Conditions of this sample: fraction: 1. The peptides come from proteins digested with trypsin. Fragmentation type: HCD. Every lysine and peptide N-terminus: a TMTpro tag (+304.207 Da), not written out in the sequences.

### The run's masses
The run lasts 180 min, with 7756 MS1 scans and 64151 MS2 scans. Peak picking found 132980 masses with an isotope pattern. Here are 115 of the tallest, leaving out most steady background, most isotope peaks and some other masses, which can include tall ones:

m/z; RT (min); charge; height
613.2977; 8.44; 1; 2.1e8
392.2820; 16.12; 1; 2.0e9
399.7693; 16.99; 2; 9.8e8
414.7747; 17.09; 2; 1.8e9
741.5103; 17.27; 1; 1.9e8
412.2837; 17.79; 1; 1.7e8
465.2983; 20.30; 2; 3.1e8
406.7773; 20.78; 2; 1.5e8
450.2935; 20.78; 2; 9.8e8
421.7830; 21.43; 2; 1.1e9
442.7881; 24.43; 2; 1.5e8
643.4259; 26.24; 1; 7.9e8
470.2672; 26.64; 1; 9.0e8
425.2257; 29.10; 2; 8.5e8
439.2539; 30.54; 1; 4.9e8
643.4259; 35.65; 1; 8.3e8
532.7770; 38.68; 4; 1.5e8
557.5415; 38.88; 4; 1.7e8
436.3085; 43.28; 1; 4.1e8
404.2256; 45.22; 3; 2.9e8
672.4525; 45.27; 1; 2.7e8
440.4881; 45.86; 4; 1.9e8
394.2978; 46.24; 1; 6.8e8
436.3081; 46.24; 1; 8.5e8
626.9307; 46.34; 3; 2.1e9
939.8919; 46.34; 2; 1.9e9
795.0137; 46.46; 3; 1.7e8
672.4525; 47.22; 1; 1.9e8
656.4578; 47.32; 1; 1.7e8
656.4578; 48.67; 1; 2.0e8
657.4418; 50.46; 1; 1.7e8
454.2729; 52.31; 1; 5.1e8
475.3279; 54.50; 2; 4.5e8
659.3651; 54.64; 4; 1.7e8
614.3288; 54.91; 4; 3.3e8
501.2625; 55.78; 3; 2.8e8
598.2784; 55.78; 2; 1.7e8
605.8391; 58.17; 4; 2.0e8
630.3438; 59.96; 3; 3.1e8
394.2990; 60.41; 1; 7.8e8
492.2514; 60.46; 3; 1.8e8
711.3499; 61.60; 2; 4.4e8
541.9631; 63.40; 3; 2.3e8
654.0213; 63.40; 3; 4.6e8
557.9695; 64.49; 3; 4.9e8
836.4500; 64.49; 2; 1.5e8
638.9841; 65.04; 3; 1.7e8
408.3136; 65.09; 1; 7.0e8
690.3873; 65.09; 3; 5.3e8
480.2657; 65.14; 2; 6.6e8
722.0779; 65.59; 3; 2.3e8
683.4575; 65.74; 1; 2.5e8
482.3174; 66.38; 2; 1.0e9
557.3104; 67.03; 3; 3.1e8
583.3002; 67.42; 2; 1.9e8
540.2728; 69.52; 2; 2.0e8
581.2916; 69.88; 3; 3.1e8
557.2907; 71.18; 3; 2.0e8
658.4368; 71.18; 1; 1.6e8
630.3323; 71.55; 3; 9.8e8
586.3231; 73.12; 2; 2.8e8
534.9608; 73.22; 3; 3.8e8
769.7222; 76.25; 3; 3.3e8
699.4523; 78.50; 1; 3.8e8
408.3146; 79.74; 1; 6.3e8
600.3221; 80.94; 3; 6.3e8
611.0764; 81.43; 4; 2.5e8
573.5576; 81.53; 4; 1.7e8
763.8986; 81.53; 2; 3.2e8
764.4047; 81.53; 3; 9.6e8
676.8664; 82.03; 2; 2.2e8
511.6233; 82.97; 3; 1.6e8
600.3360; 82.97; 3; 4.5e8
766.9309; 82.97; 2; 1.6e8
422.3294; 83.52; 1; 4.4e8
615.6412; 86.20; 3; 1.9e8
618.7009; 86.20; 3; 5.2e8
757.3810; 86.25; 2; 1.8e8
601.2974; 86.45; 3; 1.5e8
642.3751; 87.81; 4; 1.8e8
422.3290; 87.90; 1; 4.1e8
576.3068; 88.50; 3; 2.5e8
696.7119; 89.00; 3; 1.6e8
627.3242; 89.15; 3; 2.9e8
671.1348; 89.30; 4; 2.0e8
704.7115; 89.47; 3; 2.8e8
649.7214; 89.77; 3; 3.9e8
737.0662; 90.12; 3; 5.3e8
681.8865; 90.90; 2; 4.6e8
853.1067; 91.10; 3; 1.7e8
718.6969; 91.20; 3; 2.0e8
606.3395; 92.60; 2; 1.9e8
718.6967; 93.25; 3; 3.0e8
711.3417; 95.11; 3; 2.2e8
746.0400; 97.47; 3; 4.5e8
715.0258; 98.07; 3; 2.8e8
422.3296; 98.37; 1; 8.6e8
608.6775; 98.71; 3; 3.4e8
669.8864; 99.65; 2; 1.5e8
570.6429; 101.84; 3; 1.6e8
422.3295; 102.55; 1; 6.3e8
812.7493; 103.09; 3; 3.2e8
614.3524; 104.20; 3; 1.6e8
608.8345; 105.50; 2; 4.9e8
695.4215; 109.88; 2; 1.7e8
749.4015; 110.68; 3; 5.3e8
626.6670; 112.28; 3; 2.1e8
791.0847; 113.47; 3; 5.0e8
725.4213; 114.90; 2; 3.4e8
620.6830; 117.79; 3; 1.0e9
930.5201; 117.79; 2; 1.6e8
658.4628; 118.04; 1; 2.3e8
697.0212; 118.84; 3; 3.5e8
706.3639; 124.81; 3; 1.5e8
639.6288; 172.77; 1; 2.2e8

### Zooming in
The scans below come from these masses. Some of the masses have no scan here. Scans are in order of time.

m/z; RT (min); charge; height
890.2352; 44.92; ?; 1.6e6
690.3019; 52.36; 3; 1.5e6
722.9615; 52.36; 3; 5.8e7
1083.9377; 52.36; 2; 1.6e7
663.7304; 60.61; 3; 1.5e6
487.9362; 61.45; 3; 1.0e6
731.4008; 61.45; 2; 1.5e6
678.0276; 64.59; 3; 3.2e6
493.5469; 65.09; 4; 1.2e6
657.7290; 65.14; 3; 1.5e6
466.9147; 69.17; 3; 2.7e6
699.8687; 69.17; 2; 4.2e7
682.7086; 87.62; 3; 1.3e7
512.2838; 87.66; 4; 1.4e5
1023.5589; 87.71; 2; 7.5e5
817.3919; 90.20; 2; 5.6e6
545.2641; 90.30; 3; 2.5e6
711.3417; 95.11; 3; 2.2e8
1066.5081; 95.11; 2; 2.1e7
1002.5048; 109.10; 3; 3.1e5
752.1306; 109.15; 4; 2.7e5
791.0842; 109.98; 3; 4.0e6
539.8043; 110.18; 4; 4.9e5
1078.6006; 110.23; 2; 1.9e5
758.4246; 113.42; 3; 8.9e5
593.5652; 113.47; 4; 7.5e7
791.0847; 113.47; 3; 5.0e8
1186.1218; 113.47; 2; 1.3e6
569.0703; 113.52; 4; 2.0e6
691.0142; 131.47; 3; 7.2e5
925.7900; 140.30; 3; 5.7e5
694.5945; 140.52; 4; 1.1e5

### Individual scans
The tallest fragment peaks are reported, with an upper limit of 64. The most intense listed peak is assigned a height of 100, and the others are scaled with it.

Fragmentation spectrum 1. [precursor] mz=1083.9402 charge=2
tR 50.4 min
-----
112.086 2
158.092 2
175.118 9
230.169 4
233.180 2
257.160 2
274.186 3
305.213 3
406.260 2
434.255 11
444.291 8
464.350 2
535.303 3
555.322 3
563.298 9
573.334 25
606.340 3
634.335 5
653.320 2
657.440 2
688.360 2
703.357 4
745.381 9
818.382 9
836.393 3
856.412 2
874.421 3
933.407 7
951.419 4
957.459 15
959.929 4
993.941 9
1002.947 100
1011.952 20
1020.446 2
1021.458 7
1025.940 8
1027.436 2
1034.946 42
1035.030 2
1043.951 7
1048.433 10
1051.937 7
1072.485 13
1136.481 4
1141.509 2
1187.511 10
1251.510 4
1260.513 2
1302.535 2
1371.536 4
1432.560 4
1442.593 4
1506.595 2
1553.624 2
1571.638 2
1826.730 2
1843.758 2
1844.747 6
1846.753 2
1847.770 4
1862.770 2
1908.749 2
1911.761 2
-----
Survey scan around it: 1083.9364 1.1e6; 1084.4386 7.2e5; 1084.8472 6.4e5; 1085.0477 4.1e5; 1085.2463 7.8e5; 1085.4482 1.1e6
Peak labels: y1 at 175.118, y2 at 274.186, y4 at 444.291, y5 at 573.334, y6 at 688.360, y7 at 745.381, y8 at 874.421, y9 at 1021.458, y10 at 1136.481, y11 at 1251.510, b1 at 434.255, b2 at 563.298, b3 at 634.335, y1-NH3 at 158.092, y2-NH3 at 257.160, y5-H2O at 555.322, y8-H2O at 856.412, y9-CH4SO at 957.459, y10-CH4SO at 1072.485, y11-CH4SO at 1187.511, y12-CH4SO at 1302.535, y14-H3PO4 at 1506.595, b4-H3PO4 at 703.357, b5-H3PO4 at 818.382, b6-H3PO4 at 933.407, b7-H3PO4 at 1048.433, a1 at 406.260, a2 at 535.303, a3 at 606.340, parent-H3PO4++ at 1034.946, parent-CH4SO++ at 1051.937, immonium R-NH3 at 112.086, whole tag at 305.213
Candidates, best first: {"EEAS(ph)DDDM(ox)EGDEAVVR": "confident, 98%"}

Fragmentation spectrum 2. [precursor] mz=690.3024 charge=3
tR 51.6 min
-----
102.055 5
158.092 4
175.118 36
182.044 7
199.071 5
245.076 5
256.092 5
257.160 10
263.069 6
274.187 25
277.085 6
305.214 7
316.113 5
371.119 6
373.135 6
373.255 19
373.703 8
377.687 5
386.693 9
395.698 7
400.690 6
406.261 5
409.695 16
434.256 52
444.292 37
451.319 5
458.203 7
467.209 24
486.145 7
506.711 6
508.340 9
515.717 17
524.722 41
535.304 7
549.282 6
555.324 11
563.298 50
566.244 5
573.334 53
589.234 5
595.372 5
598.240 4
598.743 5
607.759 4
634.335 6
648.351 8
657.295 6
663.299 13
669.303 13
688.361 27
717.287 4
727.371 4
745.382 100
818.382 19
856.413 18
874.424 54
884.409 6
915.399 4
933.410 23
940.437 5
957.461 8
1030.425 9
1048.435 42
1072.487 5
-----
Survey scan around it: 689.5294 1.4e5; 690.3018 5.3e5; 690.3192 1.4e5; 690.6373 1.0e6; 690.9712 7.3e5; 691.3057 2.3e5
Against scan 1, this peptide measures about 97.98 Da lighter. Recurring here: that scan's b3, y1, y2, y4, y5, y6, y7 and y8.
Peak labels: y1 at 175.118, y2 at 274.187, y3 at 373.255, y4 at 444.292, y5 at 573.334, y6 at 688.361, y7 at 745.382, y8 at 874.424, b1 at 434.256, b2 at 563.298, b3 at 634.335, b5 at 818.382, b6 at 933.410, b7 at 1048.435, y1-NH3 at 158.092, y2-NH3 at 257.160, y5-H2O at 555.324, y7-H2O at 727.371, y8-H2O at 856.413, y9-CH4SO at 957.461, y10-CH4SO at 1072.487, b6-H2O at 915.399, b7-H2O at 1030.425, a1 at 406.261, a2 at 535.304, DE internal at 245.076, AS(-h2o)D internal at 256.092, DM(ox) internal at 263.069, M(ox)E internal at 277.085, DEA internal at 316.113, AS(-h2o)DD internal at 371.119, GDEA internal at 373.135, immonium E at 102.055, whole tag at 305.214
Candidates, best first: {"EEAS(-h2o)DDDM(ox)EGDEAVVR": "leaning, 80%", "EEASD(-h2o)DDM(ox)EGDEAVVR": "doubtful, 5%"}

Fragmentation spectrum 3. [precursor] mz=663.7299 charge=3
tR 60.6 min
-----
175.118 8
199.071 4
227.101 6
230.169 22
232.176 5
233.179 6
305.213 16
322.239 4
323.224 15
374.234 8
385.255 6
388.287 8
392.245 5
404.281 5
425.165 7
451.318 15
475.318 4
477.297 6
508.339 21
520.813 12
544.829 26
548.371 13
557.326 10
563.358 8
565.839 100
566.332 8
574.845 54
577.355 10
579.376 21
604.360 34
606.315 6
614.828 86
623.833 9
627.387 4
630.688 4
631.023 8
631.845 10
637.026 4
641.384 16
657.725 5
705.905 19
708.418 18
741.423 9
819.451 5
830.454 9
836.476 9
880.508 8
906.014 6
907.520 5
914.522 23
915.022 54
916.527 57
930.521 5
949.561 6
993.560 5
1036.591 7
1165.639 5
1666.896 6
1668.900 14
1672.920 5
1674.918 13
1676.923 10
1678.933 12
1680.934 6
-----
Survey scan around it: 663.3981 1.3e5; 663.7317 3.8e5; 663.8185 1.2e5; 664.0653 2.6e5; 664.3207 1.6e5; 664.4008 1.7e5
Peak labels: y1 at 451.318, y2 at 508.339, y3 at 579.376, y4 at 708.418, y5 at 836.476, y6 at 949.561, y7 at 1036.591, y8 at 1165.639, b1 at 392.245, b3++ at 477.297, b4++ at 520.813, b5++ at 577.355, b6++ at 641.384, b7++ at 705.905, b8++ at 741.423, y5-NH3 at 819.451, parent-H2O+++ at 657.725, whole tag at 305.213
Candidates, best first: {"SKESLQEAGK": "confident, 99%"}

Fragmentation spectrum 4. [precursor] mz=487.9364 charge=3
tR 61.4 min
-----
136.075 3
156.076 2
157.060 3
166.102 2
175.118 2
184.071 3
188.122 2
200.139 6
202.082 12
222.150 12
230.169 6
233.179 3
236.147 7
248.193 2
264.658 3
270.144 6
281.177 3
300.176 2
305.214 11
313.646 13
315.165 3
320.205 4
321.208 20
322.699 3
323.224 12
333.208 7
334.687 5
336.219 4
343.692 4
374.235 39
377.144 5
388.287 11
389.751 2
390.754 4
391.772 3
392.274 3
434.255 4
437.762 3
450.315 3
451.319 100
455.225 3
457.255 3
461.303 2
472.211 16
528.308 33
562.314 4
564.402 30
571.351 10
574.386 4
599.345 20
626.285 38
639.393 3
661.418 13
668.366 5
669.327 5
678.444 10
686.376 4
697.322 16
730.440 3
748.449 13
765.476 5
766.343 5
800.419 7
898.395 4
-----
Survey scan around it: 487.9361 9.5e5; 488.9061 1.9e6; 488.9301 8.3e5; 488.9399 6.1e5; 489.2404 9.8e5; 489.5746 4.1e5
Peak labels: y1 at 451.319, y2 at 564.402, y3 at 678.444, y4 at 765.476, b1 at 472.211, b3 at 626.285, b4 at 697.322, b6 at 898.395, y3-NH3 at 661.418, y4-NH3 at 748.449, y4-H2O++ at 374.235, b3-H3PO4 at 528.308, b4-H3PO4 at 599.345, b5-H3PO4 at 686.376, b5-H2O at 766.343, b6-H3PO4 at 800.419, a4 at 669.327, SN-H2O internal at 184.071, SN internal at 202.082, SNL internal at 315.165, whole tag at 305.214
Candidates, best first: {"S(ph)PGASNLK": "confident, 99%"}

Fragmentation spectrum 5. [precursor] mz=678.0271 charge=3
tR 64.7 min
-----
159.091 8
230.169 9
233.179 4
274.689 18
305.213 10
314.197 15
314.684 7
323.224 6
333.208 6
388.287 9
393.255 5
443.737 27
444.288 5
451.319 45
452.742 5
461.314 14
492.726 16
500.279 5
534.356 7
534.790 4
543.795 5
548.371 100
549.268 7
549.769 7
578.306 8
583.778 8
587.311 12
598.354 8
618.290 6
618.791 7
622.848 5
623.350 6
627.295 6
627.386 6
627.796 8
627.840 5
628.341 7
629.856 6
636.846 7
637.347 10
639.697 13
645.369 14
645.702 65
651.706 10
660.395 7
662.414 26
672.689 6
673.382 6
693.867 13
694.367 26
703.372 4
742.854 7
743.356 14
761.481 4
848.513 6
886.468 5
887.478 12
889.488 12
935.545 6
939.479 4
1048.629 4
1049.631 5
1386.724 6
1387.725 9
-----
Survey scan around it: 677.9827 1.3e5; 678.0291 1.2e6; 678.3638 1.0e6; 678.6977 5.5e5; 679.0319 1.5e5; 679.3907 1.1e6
Peak labels: y1 at 451.319, y2 at 548.371, y2++ at 274.689, y3 at 662.414, y4 at 761.481, y5 at 848.513, y6 at 935.545, y7 at 1048.629, b1 at 461.314, b6++ at 492.726, b7++ at 549.268, b11++ at 742.854, b3-H3PO4 at 627.386, b3-H3PO4++ at 314.197, b6-H3PO4 at 886.468, b6-H3PO4++ at 443.737, b7-H3PO4++ at 500.279, b8-H3PO4++ at 543.795, b8-H2O++ at 583.778, b9-H3PO4++ at 587.311, b9-H2O++ at 627.295, b10-H3PO4++ at 636.846, b11-H3PO4 at 1386.724, b11-H3PO4++ at 693.867, parent-H3PO4+++ at 645.369, whole tag at 305.213, b7++ iso1 at 549.769, b9-H2O++ iso1 at 627.796, b10-H3PO4++ iso1 at 637.347, y7 iso1 at 1049.631, b11-H3PO4 iso1 at 1387.725
Candidates, best first: {"RPS(ph)GSDISSVNPK": "fairly confident, 95%"}

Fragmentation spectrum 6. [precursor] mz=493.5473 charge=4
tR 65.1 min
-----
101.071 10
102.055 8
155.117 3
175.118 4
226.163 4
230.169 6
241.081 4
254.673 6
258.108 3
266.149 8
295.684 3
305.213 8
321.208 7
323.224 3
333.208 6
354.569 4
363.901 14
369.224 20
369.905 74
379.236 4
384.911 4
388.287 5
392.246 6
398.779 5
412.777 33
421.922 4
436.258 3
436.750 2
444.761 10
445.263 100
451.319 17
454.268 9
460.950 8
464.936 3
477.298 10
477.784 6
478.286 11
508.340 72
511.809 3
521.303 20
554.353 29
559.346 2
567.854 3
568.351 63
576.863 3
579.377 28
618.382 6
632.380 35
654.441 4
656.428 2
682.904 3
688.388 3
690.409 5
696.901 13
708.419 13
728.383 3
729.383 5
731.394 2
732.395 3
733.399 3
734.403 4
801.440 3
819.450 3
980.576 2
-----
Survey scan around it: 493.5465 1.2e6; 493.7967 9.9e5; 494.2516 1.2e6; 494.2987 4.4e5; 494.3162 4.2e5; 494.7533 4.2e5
Against scan 3, the neutral mass is about 18.01 Da lighter. Shared peaks include scan 3's b1, b3++, y1, y2, y3 and y4. Moved by the same mass, divided by the ion's charge: scan 3's b4++ to 511.809, b5++ to 568.351, b6++ to 632.380, b7++ to 696.901.
Peak labels: y1 at 451.319, y1++ at 226.163, y2 at 508.340, y2++ at 254.673, y3 at 579.377, y4 at 708.419, b1 at 392.246, b2++ at 412.777, b3++ at 477.298, b4++ at 511.809, b5++ at 568.351, b6++ at 632.380, b7++ at 696.901, y4-H2O at 690.409, y5-NH3 at 819.450, b5-H2O++ at 559.346, b7-NH3++ at 688.388, QE internal at 258.108, immonium Q at 101.071, immonium E at 102.055, whole tag at 305.213
Candidates, best first: {"SKES(-h2o)LQEAGK": "fairly confident, 90%"}

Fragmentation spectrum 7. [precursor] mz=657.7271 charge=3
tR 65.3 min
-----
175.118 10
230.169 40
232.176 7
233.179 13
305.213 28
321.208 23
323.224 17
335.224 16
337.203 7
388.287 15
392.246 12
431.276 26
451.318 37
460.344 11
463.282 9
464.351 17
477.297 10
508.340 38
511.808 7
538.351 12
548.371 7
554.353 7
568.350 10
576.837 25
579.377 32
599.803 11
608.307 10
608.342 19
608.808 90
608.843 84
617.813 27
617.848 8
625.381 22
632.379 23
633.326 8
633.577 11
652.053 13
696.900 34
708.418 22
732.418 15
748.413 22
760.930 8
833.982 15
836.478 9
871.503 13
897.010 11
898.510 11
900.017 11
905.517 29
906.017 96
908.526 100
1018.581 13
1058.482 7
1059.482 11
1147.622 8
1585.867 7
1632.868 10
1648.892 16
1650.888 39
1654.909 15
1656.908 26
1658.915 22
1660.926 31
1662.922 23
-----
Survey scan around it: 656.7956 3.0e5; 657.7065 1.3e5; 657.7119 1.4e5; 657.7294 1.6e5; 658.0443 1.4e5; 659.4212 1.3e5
Same neutral mass as scan 6, at another charge and at about the same time. Shared peaks include scan 6's b4++, b5++, b6++, b7++, y1, y2, y3 and y4.
Peak labels: y1 at 451.318, y2 at 508.340, y3 at 579.377, y4 at 708.418, y5 at 836.478, y7 at 1018.581, y8 at 1147.622, b1 at 392.246, b3++ at 477.297, b4++ at 511.808, b5++ at 568.350, b6++ at 632.379, b7++ at 696.900, b8++ at 732.418, b9++ at 760.930, parent-NH3+++ at 652.053, whole tag at 305.213
Candidates, best first: {"SKES(-h2o)LQEAGK": "fairly confident, 90%"}

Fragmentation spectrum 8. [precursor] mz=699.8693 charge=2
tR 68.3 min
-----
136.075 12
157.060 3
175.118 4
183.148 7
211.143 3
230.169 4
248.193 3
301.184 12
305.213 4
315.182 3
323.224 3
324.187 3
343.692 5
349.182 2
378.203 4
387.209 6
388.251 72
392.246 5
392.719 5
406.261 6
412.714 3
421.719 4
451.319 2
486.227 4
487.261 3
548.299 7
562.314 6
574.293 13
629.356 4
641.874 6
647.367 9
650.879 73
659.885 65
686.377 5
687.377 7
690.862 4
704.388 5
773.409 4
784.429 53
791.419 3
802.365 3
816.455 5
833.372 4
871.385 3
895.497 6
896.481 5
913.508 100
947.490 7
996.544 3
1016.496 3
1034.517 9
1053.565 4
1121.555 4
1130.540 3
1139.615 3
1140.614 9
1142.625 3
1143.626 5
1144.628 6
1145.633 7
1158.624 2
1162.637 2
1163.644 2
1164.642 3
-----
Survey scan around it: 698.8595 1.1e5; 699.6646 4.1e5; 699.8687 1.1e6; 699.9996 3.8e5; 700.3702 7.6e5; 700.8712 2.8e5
Peak labels: y1 at 175.118, y3 at 349.182, y8 at 816.455, y9 at 913.508, b1 at 486.227, y9-H2O at 895.497, y9-NH3 at 896.481, parent-H3PO4++ at 650.879, parent-H2O++ at 690.862, whole tag at 305.213
Candidates, best first: {"T(ph)PPVALSSSR": "tentative, 45%", "other": "tentative, 55%"}

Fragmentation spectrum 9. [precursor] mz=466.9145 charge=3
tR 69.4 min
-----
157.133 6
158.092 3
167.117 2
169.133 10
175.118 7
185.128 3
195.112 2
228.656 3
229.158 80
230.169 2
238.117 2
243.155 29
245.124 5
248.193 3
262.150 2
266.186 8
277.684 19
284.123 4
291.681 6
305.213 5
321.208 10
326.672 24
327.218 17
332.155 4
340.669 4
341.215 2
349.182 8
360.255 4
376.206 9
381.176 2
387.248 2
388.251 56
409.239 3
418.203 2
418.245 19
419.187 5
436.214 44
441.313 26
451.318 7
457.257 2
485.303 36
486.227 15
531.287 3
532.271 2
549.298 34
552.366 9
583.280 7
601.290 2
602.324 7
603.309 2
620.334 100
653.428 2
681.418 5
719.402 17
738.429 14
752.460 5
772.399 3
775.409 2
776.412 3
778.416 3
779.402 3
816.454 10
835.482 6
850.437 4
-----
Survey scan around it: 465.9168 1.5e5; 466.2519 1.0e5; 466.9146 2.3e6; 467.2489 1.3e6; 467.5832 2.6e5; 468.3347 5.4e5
Peak labels: y1 at 175.118, y2 at 262.150, y3 at 349.182, y4 at 436.214, y5 at 549.298, y6 at 620.334, y7 at 719.402, y8 at 816.454, y9++ at 457.257, b1 at 486.227, b2 at 583.280, b4 at 779.402, b5 at 850.437, y1-NH3 at 158.092, y2-NH3 at 245.124, y3-NH3 at 332.155, y4-H2O at 418.203, y4-NH3 at 419.187, y5-H2O at 531.287, y5-NH3 at 532.271, y6-H2O at 602.324, y6-NH3 at 603.309, b2-H3PO4 at 485.303, b4-H3PO4 at 681.418, b5-H3PO4 at 752.460, AL-CO internal at 157.133, PP-CO internal at 167.117, AL internal at 185.128, PP internal at 195.112, whole tag at 305.213
Candidates, best first: {"T(ph)PPVALSSSR": "confident, 99%"}

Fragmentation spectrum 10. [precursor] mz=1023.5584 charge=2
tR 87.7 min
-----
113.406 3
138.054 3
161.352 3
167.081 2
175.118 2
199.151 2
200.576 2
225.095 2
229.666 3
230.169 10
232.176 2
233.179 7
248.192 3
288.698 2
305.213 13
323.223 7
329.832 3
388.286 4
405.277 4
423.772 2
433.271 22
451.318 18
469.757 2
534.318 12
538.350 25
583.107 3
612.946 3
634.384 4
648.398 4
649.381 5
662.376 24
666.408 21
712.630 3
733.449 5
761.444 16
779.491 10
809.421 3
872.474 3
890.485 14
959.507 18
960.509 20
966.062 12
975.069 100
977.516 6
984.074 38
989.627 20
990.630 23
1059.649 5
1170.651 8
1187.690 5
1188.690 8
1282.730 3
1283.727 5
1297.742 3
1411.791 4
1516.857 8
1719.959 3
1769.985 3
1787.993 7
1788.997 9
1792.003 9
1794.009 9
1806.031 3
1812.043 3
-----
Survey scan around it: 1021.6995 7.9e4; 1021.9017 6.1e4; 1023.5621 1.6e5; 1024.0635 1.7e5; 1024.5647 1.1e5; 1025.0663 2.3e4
Peak labels: y1 at 451.318, y2 at 538.350, y3 at 666.408, y4 at 779.491, y6 at 989.627, b1 at 433.271, b2 at 534.318, b3 at 662.376, b4 at 761.444, b5 at 890.485, y3-H2O at 648.398, y3-NH3 at 649.381, y8-H3PO4 at 1187.690, b5-H2O at 872.474, b6-H3PO4 at 959.507, b9-H3PO4 at 1282.730, a1 at 405.277, a3 at 634.384, a4 at 733.449, whole tag at 305.213, b6-H3PO4 iso1 at 960.509, y6 iso1 at 990.630, b9-H3PO4 iso1 at 1283.727
Candidates, best first: {"QTQVES(ph)PLLQSK": "confident, 99%"}

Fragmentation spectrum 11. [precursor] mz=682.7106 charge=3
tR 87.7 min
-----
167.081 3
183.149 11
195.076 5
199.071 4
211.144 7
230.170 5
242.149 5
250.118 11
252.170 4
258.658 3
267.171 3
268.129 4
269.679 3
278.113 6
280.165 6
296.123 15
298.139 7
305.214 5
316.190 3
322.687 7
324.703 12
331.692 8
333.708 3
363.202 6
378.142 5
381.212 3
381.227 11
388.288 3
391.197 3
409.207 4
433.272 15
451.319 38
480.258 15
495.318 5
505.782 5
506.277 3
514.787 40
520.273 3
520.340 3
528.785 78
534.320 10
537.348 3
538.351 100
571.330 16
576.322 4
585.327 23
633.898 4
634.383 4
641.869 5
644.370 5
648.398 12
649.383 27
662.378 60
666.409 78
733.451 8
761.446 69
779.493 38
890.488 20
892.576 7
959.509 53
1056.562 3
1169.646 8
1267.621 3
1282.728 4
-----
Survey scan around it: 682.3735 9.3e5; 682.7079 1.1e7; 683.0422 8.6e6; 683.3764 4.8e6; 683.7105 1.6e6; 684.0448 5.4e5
The same neutral mass as scan 10, in a different charge state and at about the same time. The peaks in common include that scan's b2, b3, b4, b5, y1, y2, y3 and y4.
Peak labels: y1 at 451.319, y2 at 538.351, y2++ at 269.679, y3 at 666.409, y3++ at 333.708, y4 at 779.493, y5 at 892.576, y6++ at 495.318, b1 at 433.272, b2 at 534.320, b3 at 662.378, b4 at 761.446, b5 at 890.488, b8 at 1267.621, y2-H2O at 520.340, y3-H2O at 648.398, y3-NH3 at 649.383, y3-H2O++ at 324.703, b3-H2O at 644.370, b6-H3PO4 at 959.509, b7-H3PO4 at 1056.562, b8-H3PO4 at 1169.646, b9-H3PO4 at 1282.728, a3 at 634.383, a4 at 733.451, PL-CO internal at 183.149, PL internal at 211.144, LQ internal at 242.149, S(ph)PL internal at 378.142, whole tag at 305.214
Candidates, best first: {"QTQVES(ph)PLLQSK": "confident, 99%"}

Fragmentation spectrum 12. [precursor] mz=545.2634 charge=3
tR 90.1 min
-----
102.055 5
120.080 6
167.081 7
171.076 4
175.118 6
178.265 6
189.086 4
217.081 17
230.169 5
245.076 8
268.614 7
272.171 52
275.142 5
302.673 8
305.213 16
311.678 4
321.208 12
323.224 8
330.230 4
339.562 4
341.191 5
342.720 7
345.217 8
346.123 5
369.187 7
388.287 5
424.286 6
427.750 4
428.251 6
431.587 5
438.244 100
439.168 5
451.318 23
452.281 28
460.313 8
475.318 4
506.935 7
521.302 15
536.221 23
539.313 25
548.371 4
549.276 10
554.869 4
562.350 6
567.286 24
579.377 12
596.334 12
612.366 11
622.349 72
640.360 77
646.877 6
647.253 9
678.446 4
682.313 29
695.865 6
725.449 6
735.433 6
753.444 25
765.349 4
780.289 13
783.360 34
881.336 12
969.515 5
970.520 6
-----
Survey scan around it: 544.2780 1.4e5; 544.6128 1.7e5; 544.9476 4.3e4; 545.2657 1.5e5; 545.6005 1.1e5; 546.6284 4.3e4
Peak labels: y1 at 175.118, y2 at 272.171, y3 at 439.168, y4 at 536.221, y4++ at 268.614, y6 at 780.289, y7 at 881.336, b1 at 452.281, b2 at 539.313, b3 at 640.360, b4 at 753.444, b6 at 969.515, y3-H3PO4 at 341.191, y4-H3PO4 at 438.244, y5-H3PO4 at 567.286, y5-H2O at 647.253, y6-H3PO4 at 682.313, y7-H3PO4 at 783.360, b2-H2O at 521.302, b3-H2O at 622.349, b4-H2O at 735.433, a1 at 424.286, a3 at 612.366, a4 at 725.449, ST-H2O internal at 171.076, ST internal at 189.086, TD internal at 217.081, DE internal at 245.076, TDE internal at 346.123, immonium E at 102.055, immonium F at 120.080, whole tag at 305.213
Candidates, best first: {"FSTLTDEPS(ph)PR": "confident, 99%"}

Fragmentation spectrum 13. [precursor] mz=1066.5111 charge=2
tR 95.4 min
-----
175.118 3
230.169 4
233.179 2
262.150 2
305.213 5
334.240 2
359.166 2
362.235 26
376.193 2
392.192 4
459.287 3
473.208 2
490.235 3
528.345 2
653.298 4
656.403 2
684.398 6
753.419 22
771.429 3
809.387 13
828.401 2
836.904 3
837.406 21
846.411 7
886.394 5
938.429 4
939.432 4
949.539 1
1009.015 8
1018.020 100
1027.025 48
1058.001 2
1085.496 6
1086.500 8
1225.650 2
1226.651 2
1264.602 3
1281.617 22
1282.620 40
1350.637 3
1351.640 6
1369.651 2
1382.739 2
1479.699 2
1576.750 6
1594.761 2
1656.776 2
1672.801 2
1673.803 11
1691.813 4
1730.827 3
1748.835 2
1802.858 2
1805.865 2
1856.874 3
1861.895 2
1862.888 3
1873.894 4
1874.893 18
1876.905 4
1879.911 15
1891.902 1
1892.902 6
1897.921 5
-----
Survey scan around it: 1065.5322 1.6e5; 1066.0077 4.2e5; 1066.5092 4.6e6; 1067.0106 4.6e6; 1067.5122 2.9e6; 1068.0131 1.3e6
Peak labels: y1 at 175.118, y2 at 262.150, y3 at 376.193, y4 at 490.235, y5 at 653.298, y7 at 809.387, y8 at 938.429, y9 at 1085.496, y11 at 1281.617, b1 at 362.235, b2 at 459.287, b4 at 684.398, y3-NH3 at 359.166, y4-NH3 at 473.208, y11-NH3 at 1264.602, y12-H3PO4 at 1350.637, y15-H3PO4 at 1672.801, y15-H3PO4++ at 836.904, b5-H3PO4 at 753.419, b7-H3PO4 at 949.539, b9-H3PO4 at 1225.650, a1 at 334.240, a3 at 528.345, a4 at 656.403, parent-NH3++ at 1058.001, whole tag at 305.213, y8 iso1 at 939.432, y9 iso1 at 1086.500, b9-H3PO4 iso1 at 1226.651
Candidates, best first: {"GPPQS(ph)PVFEGVYNNSR": "confident, 99%"}

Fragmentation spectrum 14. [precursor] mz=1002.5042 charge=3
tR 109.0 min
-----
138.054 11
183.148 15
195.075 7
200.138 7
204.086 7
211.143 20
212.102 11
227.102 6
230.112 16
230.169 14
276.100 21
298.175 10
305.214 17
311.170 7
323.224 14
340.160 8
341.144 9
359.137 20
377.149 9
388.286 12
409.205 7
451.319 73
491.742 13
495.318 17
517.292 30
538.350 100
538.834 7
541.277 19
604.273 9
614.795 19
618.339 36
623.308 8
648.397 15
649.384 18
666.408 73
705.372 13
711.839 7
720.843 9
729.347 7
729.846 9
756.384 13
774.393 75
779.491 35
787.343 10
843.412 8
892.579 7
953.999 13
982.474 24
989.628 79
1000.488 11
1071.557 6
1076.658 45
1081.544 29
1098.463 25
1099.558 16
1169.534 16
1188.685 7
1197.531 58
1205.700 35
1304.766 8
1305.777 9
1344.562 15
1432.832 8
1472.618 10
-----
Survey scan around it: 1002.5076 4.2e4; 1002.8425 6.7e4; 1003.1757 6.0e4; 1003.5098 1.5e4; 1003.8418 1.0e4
Against scan 11, this peptide measures about 959.38 Da heavier. The peaks in common include that scan's y1, y2, y3, y4, y5 and y6++.
Peak labels: y1 at 451.319, y2 at 538.350, y3 at 666.408, y4 at 779.491, y5 at 892.579, y6 at 989.628, y6++ at 495.318, y7 at 1076.658, y7++ at 538.834, y8 at 1205.700, y9 at 1304.766, y10 at 1432.832, b2 at 517.292, b3 at 618.339, b4 at 705.372, b7 at 1098.463, b8 at 1197.531, b9 at 1344.562, b10 at 1472.618, y3-H2O at 648.397, y3-NH3 at 649.384, y8-NH3 at 1188.685, b5-H3PO4 at 774.393, b7-H3PO4 at 1000.488, b8-H3PO4 at 1099.558, a8 at 1169.534, PL-CO internal at 183.148, PL internal at 211.143, QT-H2O internal at 212.102, PE internal at 227.102, QT internal at 230.112, M(ox)Q internal at 276.100, SPL internal at 298.175, M(ox)QT-H2O internal at 359.137, M(ox)QT internal at 377.149, whole tag at 305.214, y9 iso1 at 1305.777
Candidates, best first: {"PDTSS(ph)PEVM(ox)QTQVESPLLQSK": "confident, 98%"}

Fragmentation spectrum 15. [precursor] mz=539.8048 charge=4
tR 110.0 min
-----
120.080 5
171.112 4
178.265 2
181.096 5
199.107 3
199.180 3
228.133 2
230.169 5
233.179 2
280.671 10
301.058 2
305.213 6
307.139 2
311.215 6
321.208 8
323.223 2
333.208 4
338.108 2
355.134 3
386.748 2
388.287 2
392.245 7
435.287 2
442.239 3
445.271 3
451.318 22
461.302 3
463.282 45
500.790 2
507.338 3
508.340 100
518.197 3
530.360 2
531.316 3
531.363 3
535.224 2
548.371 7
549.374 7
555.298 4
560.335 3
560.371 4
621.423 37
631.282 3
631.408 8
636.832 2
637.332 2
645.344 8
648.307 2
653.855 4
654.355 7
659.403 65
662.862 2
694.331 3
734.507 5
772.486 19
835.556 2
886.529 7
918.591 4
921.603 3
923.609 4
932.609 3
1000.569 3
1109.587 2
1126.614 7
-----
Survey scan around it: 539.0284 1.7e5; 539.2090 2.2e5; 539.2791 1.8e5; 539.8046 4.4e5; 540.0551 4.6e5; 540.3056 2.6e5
Peak labels: y1 at 451.318, y2 at 508.340, y3 at 621.423, y3++ at 311.215, y4 at 734.507, y5 at 835.556, y6 at 932.609, b1 at 392.245, b2 at 463.282, b3 at 560.335, b4 at 659.403, b5 at 772.486, b6 at 886.529, b7 at 1000.569, b2-H2O at 445.271, b9-H3PO4 at 1126.614, a2 at 435.287, a4 at 631.408, LG internal at 171.112, PT-H2O internal at 181.096, PT internal at 199.107, IN internal at 228.133, whole tag at 305.213
Candidates, best first: {"SAPVINNGS(ph)PTILGK": "confident, 99%"}

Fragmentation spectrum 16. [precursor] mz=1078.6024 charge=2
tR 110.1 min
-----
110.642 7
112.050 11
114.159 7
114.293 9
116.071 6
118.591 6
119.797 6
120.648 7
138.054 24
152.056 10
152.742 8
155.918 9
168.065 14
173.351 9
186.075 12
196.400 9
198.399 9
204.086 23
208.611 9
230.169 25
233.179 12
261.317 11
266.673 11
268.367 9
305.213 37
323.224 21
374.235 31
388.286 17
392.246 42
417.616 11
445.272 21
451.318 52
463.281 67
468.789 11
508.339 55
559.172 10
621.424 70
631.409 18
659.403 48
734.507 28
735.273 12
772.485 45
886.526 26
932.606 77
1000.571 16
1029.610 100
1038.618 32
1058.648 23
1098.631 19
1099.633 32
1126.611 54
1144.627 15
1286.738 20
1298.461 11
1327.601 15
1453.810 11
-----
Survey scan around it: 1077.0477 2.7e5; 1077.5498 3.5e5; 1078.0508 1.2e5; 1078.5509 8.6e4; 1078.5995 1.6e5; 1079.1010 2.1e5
The same neutral mass as scan 15, in a different charge state and at about the same time. The peaks in common include scan 15's b5, b6, b7, y1, y2, y3, y4 and y6.
Peak labels: y1 at 451.318, y2 at 508.339, y3 at 621.424, y4 at 734.507, y6 at 932.606, b1 at 392.246, b2 at 463.281, b4 at 659.403, b5 at 772.485, b6 at 886.526, b7 at 1000.571, y8-H3PO4 at 1058.648, y10-H3PO4 at 1286.738, b2-H2O at 445.272, b9-H3PO4 at 1126.611, a4 at 631.409, parent-H3PO4++ at 1029.610, whole tag at 305.213
Candidates, best first: {"SAPVINNGS(ph)PTILGK": "confident, 98%"}

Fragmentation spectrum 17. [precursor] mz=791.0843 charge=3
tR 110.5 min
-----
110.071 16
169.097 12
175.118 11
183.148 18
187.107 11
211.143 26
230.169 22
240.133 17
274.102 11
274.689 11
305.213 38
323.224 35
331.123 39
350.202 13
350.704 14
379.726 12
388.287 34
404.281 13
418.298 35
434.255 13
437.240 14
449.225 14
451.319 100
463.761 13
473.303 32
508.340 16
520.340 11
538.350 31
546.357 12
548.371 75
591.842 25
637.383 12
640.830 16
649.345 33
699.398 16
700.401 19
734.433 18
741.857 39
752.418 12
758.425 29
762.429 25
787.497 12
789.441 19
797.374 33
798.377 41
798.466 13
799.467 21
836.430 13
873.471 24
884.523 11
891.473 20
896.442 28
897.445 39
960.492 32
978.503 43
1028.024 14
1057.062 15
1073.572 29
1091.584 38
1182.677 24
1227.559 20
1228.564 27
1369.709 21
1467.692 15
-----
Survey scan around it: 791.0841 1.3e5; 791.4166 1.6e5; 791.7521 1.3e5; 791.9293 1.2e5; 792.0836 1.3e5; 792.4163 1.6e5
Peak labels: y1 at 451.319, y2 at 538.350, y8++ at 640.830, b1 at 434.255, b3 at 649.345, b4 at 762.429, b5 at 891.473, b6 at 978.503, b7 at 1091.584, y2-H2O at 520.340, y4-H3PO4++ at 379.726, y5-H3PO4++ at 437.240, y8-H3PO4 at 1182.677, y8-H3PO4++ at 591.842, b6-H2O at 960.492, b7-H2O at 1073.572, a4 at 734.433, parent-H3PO4+++ at 758.425, immonium H at 110.071, whole tag at 305.213
Candidates, best first: {"ETNLESLPLVDT(ph)HSK": "fairly confident, 95%"}

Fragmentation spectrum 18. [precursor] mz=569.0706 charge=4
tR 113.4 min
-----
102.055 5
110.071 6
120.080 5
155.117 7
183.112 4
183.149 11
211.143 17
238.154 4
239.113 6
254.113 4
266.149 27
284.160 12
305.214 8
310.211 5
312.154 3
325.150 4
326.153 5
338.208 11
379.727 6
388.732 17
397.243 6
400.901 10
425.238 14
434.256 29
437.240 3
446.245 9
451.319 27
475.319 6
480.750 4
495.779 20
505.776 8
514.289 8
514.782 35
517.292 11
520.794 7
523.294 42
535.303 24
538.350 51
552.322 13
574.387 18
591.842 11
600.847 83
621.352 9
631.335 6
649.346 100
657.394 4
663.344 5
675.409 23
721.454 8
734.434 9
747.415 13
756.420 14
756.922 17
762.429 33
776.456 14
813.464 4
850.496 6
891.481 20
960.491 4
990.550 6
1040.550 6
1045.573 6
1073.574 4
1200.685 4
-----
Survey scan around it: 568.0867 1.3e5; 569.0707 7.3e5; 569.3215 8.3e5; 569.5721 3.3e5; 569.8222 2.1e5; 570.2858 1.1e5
Relative to scan 17, this peptide measures about 97.98 Da lighter. Shared peaks include that scan's b1, b3, b4, y1 and y2.
Peak labels: y1 at 451.319, y2 at 538.350, y3 at 675.409, y3++ at 338.208, y4 at 776.456, y4++ at 388.732, y5++ at 446.245, y6 at 990.550, y6++ at 495.779, y7++ at 552.322, y8 at 1200.685, y8++ at 600.847, y8+++ at 400.901, y9++ at 657.394, y11++ at 756.420, b1 at 434.256, b2 at 535.303, b3 at 649.346, b4 at 762.429, b6 at 960.491, b7 at 1073.574, y4-H2O++ at 379.727, y5-H2O++ at 437.240, y8-H2O++ at 591.842, y11-H2O++ at 747.415, b2-H2O at 517.292, b3-H2O at 631.335, a3 at 621.352, a4 at 734.434, S(-h2o)L-CO internal at 155.117, S(-h2o)L internal at 183.112, LP-CO internal at 183.149, LP internal at 211.143, TH internal at 239.113, PLV internal at 310.211, LES(-h2o) internal at 312.154, LES(-h2o)L internal at 425.238, PLVDTH internal at 663.344, immonium E at 102.055, immonium H at 110.071, whole tag at 305.214, y11++ iso1 at 756.922
Candidates, best first: {"ETNLES(-h2o)LPLVDTHSK": "leaning, 80%", "ETNLE(-h2o)SLPLVDTHSK": "doubtful, 10%"}

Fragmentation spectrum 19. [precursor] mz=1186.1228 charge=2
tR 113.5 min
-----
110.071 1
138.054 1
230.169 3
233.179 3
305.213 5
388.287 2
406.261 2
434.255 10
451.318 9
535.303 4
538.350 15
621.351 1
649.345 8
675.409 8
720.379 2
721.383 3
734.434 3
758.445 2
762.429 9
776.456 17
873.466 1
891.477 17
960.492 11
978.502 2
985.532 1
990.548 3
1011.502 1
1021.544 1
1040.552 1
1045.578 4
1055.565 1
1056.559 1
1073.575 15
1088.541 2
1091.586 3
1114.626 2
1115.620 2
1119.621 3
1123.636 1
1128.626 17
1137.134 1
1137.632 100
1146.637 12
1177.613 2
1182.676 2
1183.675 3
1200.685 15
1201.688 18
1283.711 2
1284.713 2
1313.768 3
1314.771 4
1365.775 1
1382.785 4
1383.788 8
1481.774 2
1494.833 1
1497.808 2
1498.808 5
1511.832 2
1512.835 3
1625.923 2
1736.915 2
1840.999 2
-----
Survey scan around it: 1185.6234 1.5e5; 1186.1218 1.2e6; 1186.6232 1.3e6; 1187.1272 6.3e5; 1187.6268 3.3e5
The same neutral mass as scan 17, at another charge, but 3 min later. A modification may sit on another residue here, which would move the fragments between the two sites. Recurring here: that scan's b1, b3, b4, b5, y1 and y2.
Peak labels: y1 at 451.318, y2 at 538.350, y3 at 675.409, y4 at 776.456, y6 at 990.548, y8 at 1200.685, y9 at 1313.768, b1 at 434.255, b2 at 535.303, b3 at 649.345, b4 at 762.429, b5 at 891.477, y4-H2O at 758.445, y8-H2O at 1182.676, y11-H3PO4 at 1511.832, b5-H2O at 873.466, b6-H3PO4 at 960.492, b7-H3PO4 at 1073.575, b9-H3PO4 at 1283.711, b10-H3PO4 at 1382.785, b11-H3PO4 at 1497.808, a1 at 406.261, a3 at 621.351, a4 at 734.434, parent-H3PO4++ at 1137.134, parent-NH3++ at 1177.613, immonium H at 110.071, whole tag at 305.213, y8-H2O iso1 at 1183.675, y8 iso1 at 1201.688, b9-H3PO4 iso1 at 1284.713, y9 iso1 at 1314.771, y11-H3PO4 iso1 at 1512.835
Candidates, best first: {"ETNLES(ph)LPLVDTHSK": "confident, 99%"}

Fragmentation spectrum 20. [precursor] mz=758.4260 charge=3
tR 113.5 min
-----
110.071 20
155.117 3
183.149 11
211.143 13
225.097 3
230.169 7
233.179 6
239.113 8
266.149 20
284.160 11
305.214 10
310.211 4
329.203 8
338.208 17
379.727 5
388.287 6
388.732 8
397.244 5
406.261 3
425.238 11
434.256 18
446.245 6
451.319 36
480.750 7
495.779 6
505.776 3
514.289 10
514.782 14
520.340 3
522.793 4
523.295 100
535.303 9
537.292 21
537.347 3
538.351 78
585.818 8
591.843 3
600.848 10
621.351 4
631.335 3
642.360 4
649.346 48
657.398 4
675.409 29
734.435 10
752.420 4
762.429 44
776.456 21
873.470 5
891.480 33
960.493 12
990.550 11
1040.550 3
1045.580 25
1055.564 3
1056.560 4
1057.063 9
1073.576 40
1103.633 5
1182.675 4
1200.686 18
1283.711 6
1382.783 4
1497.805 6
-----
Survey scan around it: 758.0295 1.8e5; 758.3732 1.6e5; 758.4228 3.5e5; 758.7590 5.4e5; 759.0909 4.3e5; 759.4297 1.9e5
Against scan 19, the neutral mass is about 97.97 Da lighter. The peaks in common include that scan's b4, b5, y1, y2, y3, y4, y6 and y8.
Peak labels: y1 at 451.319, y2 at 538.351, y3 at 675.409, y3++ at 338.208, y4 at 776.456, y4++ at 388.732, y5++ at 446.245, y6 at 990.550, y6++ at 495.779, y7 at 1103.633, y8 at 1200.686, y8++ at 600.848, b1 at 434.256, b2 at 535.303, b3 at 649.346, b4 at 762.429, b5 at 891.480, b6 at 960.493, b7 at 1073.576, b9 at 1283.711, b10 at 1382.783, b11 at 1497.805, y2-H2O at 520.340, y3-H2O at 657.398, y3-H2O++ at 329.203, y4-H2O++ at 379.727, y8-H2O at 1182.675, y8-H2O++ at 591.843, b3-H2O at 631.335, b7-H2O at 1055.564, b7-NH3 at 1056.560, a1 at 406.261, a3 at 621.351, a4 at 734.435, a7 at 1045.580, parent-H2O+++ at 752.420, LP-CO internal at 183.149, LP internal at 211.143, HS internal at 225.097, TH internal at 239.113, PLV internal at 310.211, LES(-h2o)L internal at 425.238, immonium H at 110.071, whole tag at 305.214
Candidates, best first: {"ETNLES(-h2o)LPLVDTHSK": "fairly confident, 85%", "ETNLE(-h2o)SLPLVDTHSK": "doubtful, 5%"}

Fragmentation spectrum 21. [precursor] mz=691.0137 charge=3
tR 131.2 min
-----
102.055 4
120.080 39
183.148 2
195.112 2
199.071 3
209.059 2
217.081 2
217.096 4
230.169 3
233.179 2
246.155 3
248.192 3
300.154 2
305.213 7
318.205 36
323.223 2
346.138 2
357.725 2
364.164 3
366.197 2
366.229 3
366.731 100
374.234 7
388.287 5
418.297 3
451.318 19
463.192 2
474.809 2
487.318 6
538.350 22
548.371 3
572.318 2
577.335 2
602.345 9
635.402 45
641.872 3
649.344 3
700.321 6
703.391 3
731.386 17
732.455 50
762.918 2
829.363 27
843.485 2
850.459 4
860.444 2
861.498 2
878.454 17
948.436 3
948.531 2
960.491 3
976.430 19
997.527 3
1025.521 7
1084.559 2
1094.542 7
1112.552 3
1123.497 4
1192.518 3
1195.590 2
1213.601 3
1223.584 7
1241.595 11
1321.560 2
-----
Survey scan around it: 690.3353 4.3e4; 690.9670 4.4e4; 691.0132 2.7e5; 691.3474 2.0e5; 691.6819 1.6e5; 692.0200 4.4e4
Peak labels: y1 at 451.318, y2 at 538.350, y3 at 635.402, y3++ at 318.205, y4 at 732.455, y4++ at 366.731, y5 at 861.498, y6 at 948.531, b3 at 700.321, b4 at 829.363, b5 at 976.430, b6 at 1123.497, y4-H2O++ at 357.725, y5-H2O at 843.485, b2-H3PO4 at 487.318, b3-H3PO4 at 602.345, b4-H3PO4 at 731.386, b5-H3PO4 at 878.454, b6-H3PO4 at 1025.521, b7-H3PO4 at 1112.552, b7-H2O at 1192.518, b8-H3PO4 at 1241.595, b8-H2O at 1321.560, a5 at 948.436, PP internal at 195.112, SE-H2O internal at 199.071, SE internal at 217.081, immonium E at 102.055, immonium F at 120.080, whole tag at 305.213
Candidates, best first: {"S(ph)IDEFFSEPPSK": "confident, 98%"}

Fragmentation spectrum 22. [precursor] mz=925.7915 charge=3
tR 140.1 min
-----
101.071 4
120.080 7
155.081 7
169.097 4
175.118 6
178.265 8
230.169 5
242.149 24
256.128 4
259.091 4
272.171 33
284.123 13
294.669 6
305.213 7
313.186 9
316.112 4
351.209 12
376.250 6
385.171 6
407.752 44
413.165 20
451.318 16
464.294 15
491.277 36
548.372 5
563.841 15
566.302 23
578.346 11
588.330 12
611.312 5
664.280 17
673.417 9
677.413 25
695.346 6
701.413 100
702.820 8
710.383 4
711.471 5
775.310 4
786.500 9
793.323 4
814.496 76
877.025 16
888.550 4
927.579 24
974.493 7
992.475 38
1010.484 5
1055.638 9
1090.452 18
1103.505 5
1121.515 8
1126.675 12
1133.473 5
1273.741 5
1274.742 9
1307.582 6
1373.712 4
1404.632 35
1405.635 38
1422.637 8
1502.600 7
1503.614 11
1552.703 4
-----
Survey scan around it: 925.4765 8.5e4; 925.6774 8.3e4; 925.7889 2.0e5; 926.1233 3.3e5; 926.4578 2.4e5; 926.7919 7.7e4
Peak labels: y1 at 175.118, y2 at 272.171, y5 at 664.280, y6 at 793.323, y9 at 1090.452, y13 at 1502.600, b1 at 376.250, b2 at 491.277, b3 at 588.330, b4 at 701.413, b5 at 814.496, b6 at 927.579, b7 at 1055.638, b8 at 1126.675, b9 at 1273.741, y5-H3PO4 at 566.302, y6-H3PO4 at 695.346, y6-H2O at 775.310, y9-H3PO4 at 992.475, y10-H3PO4 at 1121.515, y12-H3PO4 at 1307.582, y13-H3PO4 at 1404.632, y13-H3PO4++ at 702.820, a4 at 673.417, a5 at 786.500, PG internal at 155.081, PA internal at 169.097, LQ internal at 242.149, EE internal at 259.091, PGE internal at 284.123, LQA internal at 313.186, GEE internal at 316.112, PGEE internal at 413.165, immonium Q at 101.071, immonium F at 120.080, whole tag at 305.213, y13-H3PO4 iso1 at 1405.635, y13 iso1 at 1503.614
Candidates, best first: {"ADPLILQAFPGEEPAEEPQS(ph)PR": "fairly confident, 95%"}

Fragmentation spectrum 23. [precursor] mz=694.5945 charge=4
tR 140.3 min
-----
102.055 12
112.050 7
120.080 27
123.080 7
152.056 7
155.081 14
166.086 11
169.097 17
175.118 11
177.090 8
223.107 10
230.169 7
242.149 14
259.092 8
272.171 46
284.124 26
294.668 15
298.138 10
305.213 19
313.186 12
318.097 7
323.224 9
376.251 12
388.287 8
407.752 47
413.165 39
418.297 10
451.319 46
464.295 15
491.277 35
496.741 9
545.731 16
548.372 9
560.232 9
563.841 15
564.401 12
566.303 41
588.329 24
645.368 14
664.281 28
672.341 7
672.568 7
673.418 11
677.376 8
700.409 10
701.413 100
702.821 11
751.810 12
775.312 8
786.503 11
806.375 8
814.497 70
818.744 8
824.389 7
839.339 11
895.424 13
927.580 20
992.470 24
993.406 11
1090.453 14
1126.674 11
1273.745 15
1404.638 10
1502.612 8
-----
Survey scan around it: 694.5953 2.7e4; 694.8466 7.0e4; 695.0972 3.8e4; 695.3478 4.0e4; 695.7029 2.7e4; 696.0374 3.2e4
Same neutral mass as scan 22, in a different charge state and at about the same time. Shared peaks include scan 22's b6, b8, b9, y1, y2, y5, y9 and y13.
Peak labels: y1 at 175.118, y2 at 272.171, y5 at 664.281, y8 at 993.406, y9 at 1090.453, y9++ at 545.731, y13 at 1502.612, y13++ at 751.810, b1 at 376.251, b2 at 491.277, b3 at 588.329, b4 at 701.413, b5 at 814.497, b6 at 927.580, b8 at 1126.674, b9 at 1273.745, y5-H3PO4 at 566.303, y6-H2O at 775.312, y7-H3PO4 at 824.389, y8-H3PO4 at 895.424, y9-H3PO4 at 992.470, y9-H3PO4++ at 496.741, y13-H3PO4 at 1404.638, y13-H3PO4++ at 702.821, a4 at 673.418, a5 at 786.503, PG internal at 155.081, PA internal at 169.097, LQ internal at 242.149, EE internal at 259.092, PGE internal at 284.124, EPA internal at 298.138, LQA internal at 313.186, PGEE internal at 413.165, immonium E at 102.055, immonium F at 120.080, whole tag at 305.213
Candidates, best first: {"ADPLILQAFPGEEPAEEPQS(ph)PR": "confident, 98%"}

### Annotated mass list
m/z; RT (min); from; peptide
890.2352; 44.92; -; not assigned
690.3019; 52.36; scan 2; EEAS(-h2o)DDDM(ox)EGDEAVVR (site uncertain)
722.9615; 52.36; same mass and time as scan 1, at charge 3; EEAS(ph)DDDM(ox)EGDEAVVR
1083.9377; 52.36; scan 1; EEAS(ph)DDDM(ox)EGDEAVVR
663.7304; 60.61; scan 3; SKESLQEAGK
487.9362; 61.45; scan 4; S(ph)PGASNLK
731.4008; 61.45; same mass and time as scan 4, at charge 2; S(ph)PGASNLK
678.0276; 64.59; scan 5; RPS(ph)GSDISSVNPK
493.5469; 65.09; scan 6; SKES(-h2o)LQEAGK
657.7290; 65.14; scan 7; SKES(-h2o)LQEAGK
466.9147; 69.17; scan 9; T(ph)PPVALSSSR
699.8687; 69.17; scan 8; T(ph)PPVALSSSR (only a guess)
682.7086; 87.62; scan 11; QTQVES(ph)PLLQSK
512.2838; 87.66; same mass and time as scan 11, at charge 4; QTQVES(ph)PLLQSK
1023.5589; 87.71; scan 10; QTQVES(ph)PLLQSK
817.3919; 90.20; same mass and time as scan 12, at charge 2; FSTLTDEPS(ph)PR
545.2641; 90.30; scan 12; FSTLTDEPS(ph)PR
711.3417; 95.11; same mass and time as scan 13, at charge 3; GPPQS(ph)PVFEGVYNNSR
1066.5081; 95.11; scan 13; GPPQS(ph)PVFEGVYNNSR
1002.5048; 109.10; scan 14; PDTSS(ph)PEVM(ox)QTQVESPLLQSK
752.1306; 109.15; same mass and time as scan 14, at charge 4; PDTSS(ph)PEVM(ox)QTQVESPLLQSK
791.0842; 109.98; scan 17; ETNLESLPLVDT(ph)HSK
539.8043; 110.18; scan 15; SAPVINNGS(ph)PTILGK
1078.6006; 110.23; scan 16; SAPVINNGS(ph)PTILGK
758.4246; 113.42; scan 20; ETNLES(-h2o)LPLVDTHSK (site uncertain)
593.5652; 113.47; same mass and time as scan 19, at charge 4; ETNLES(ph)LPLVDTHSK
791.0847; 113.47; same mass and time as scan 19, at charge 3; ETNLES(ph)LPLVDTHSK
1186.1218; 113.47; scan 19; ETNLES(ph)LPLVDTHSK
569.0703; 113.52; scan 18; ETNLES(-h2o)LPLVDTHSK (site uncertain)
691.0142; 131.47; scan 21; S(ph)IDEFFSEPPSK
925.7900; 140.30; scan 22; ADPLILQAFPGEEPAEEPQS(ph)PR
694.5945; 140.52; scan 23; ADPLILQAFPGEEPAEEPQS(ph)PR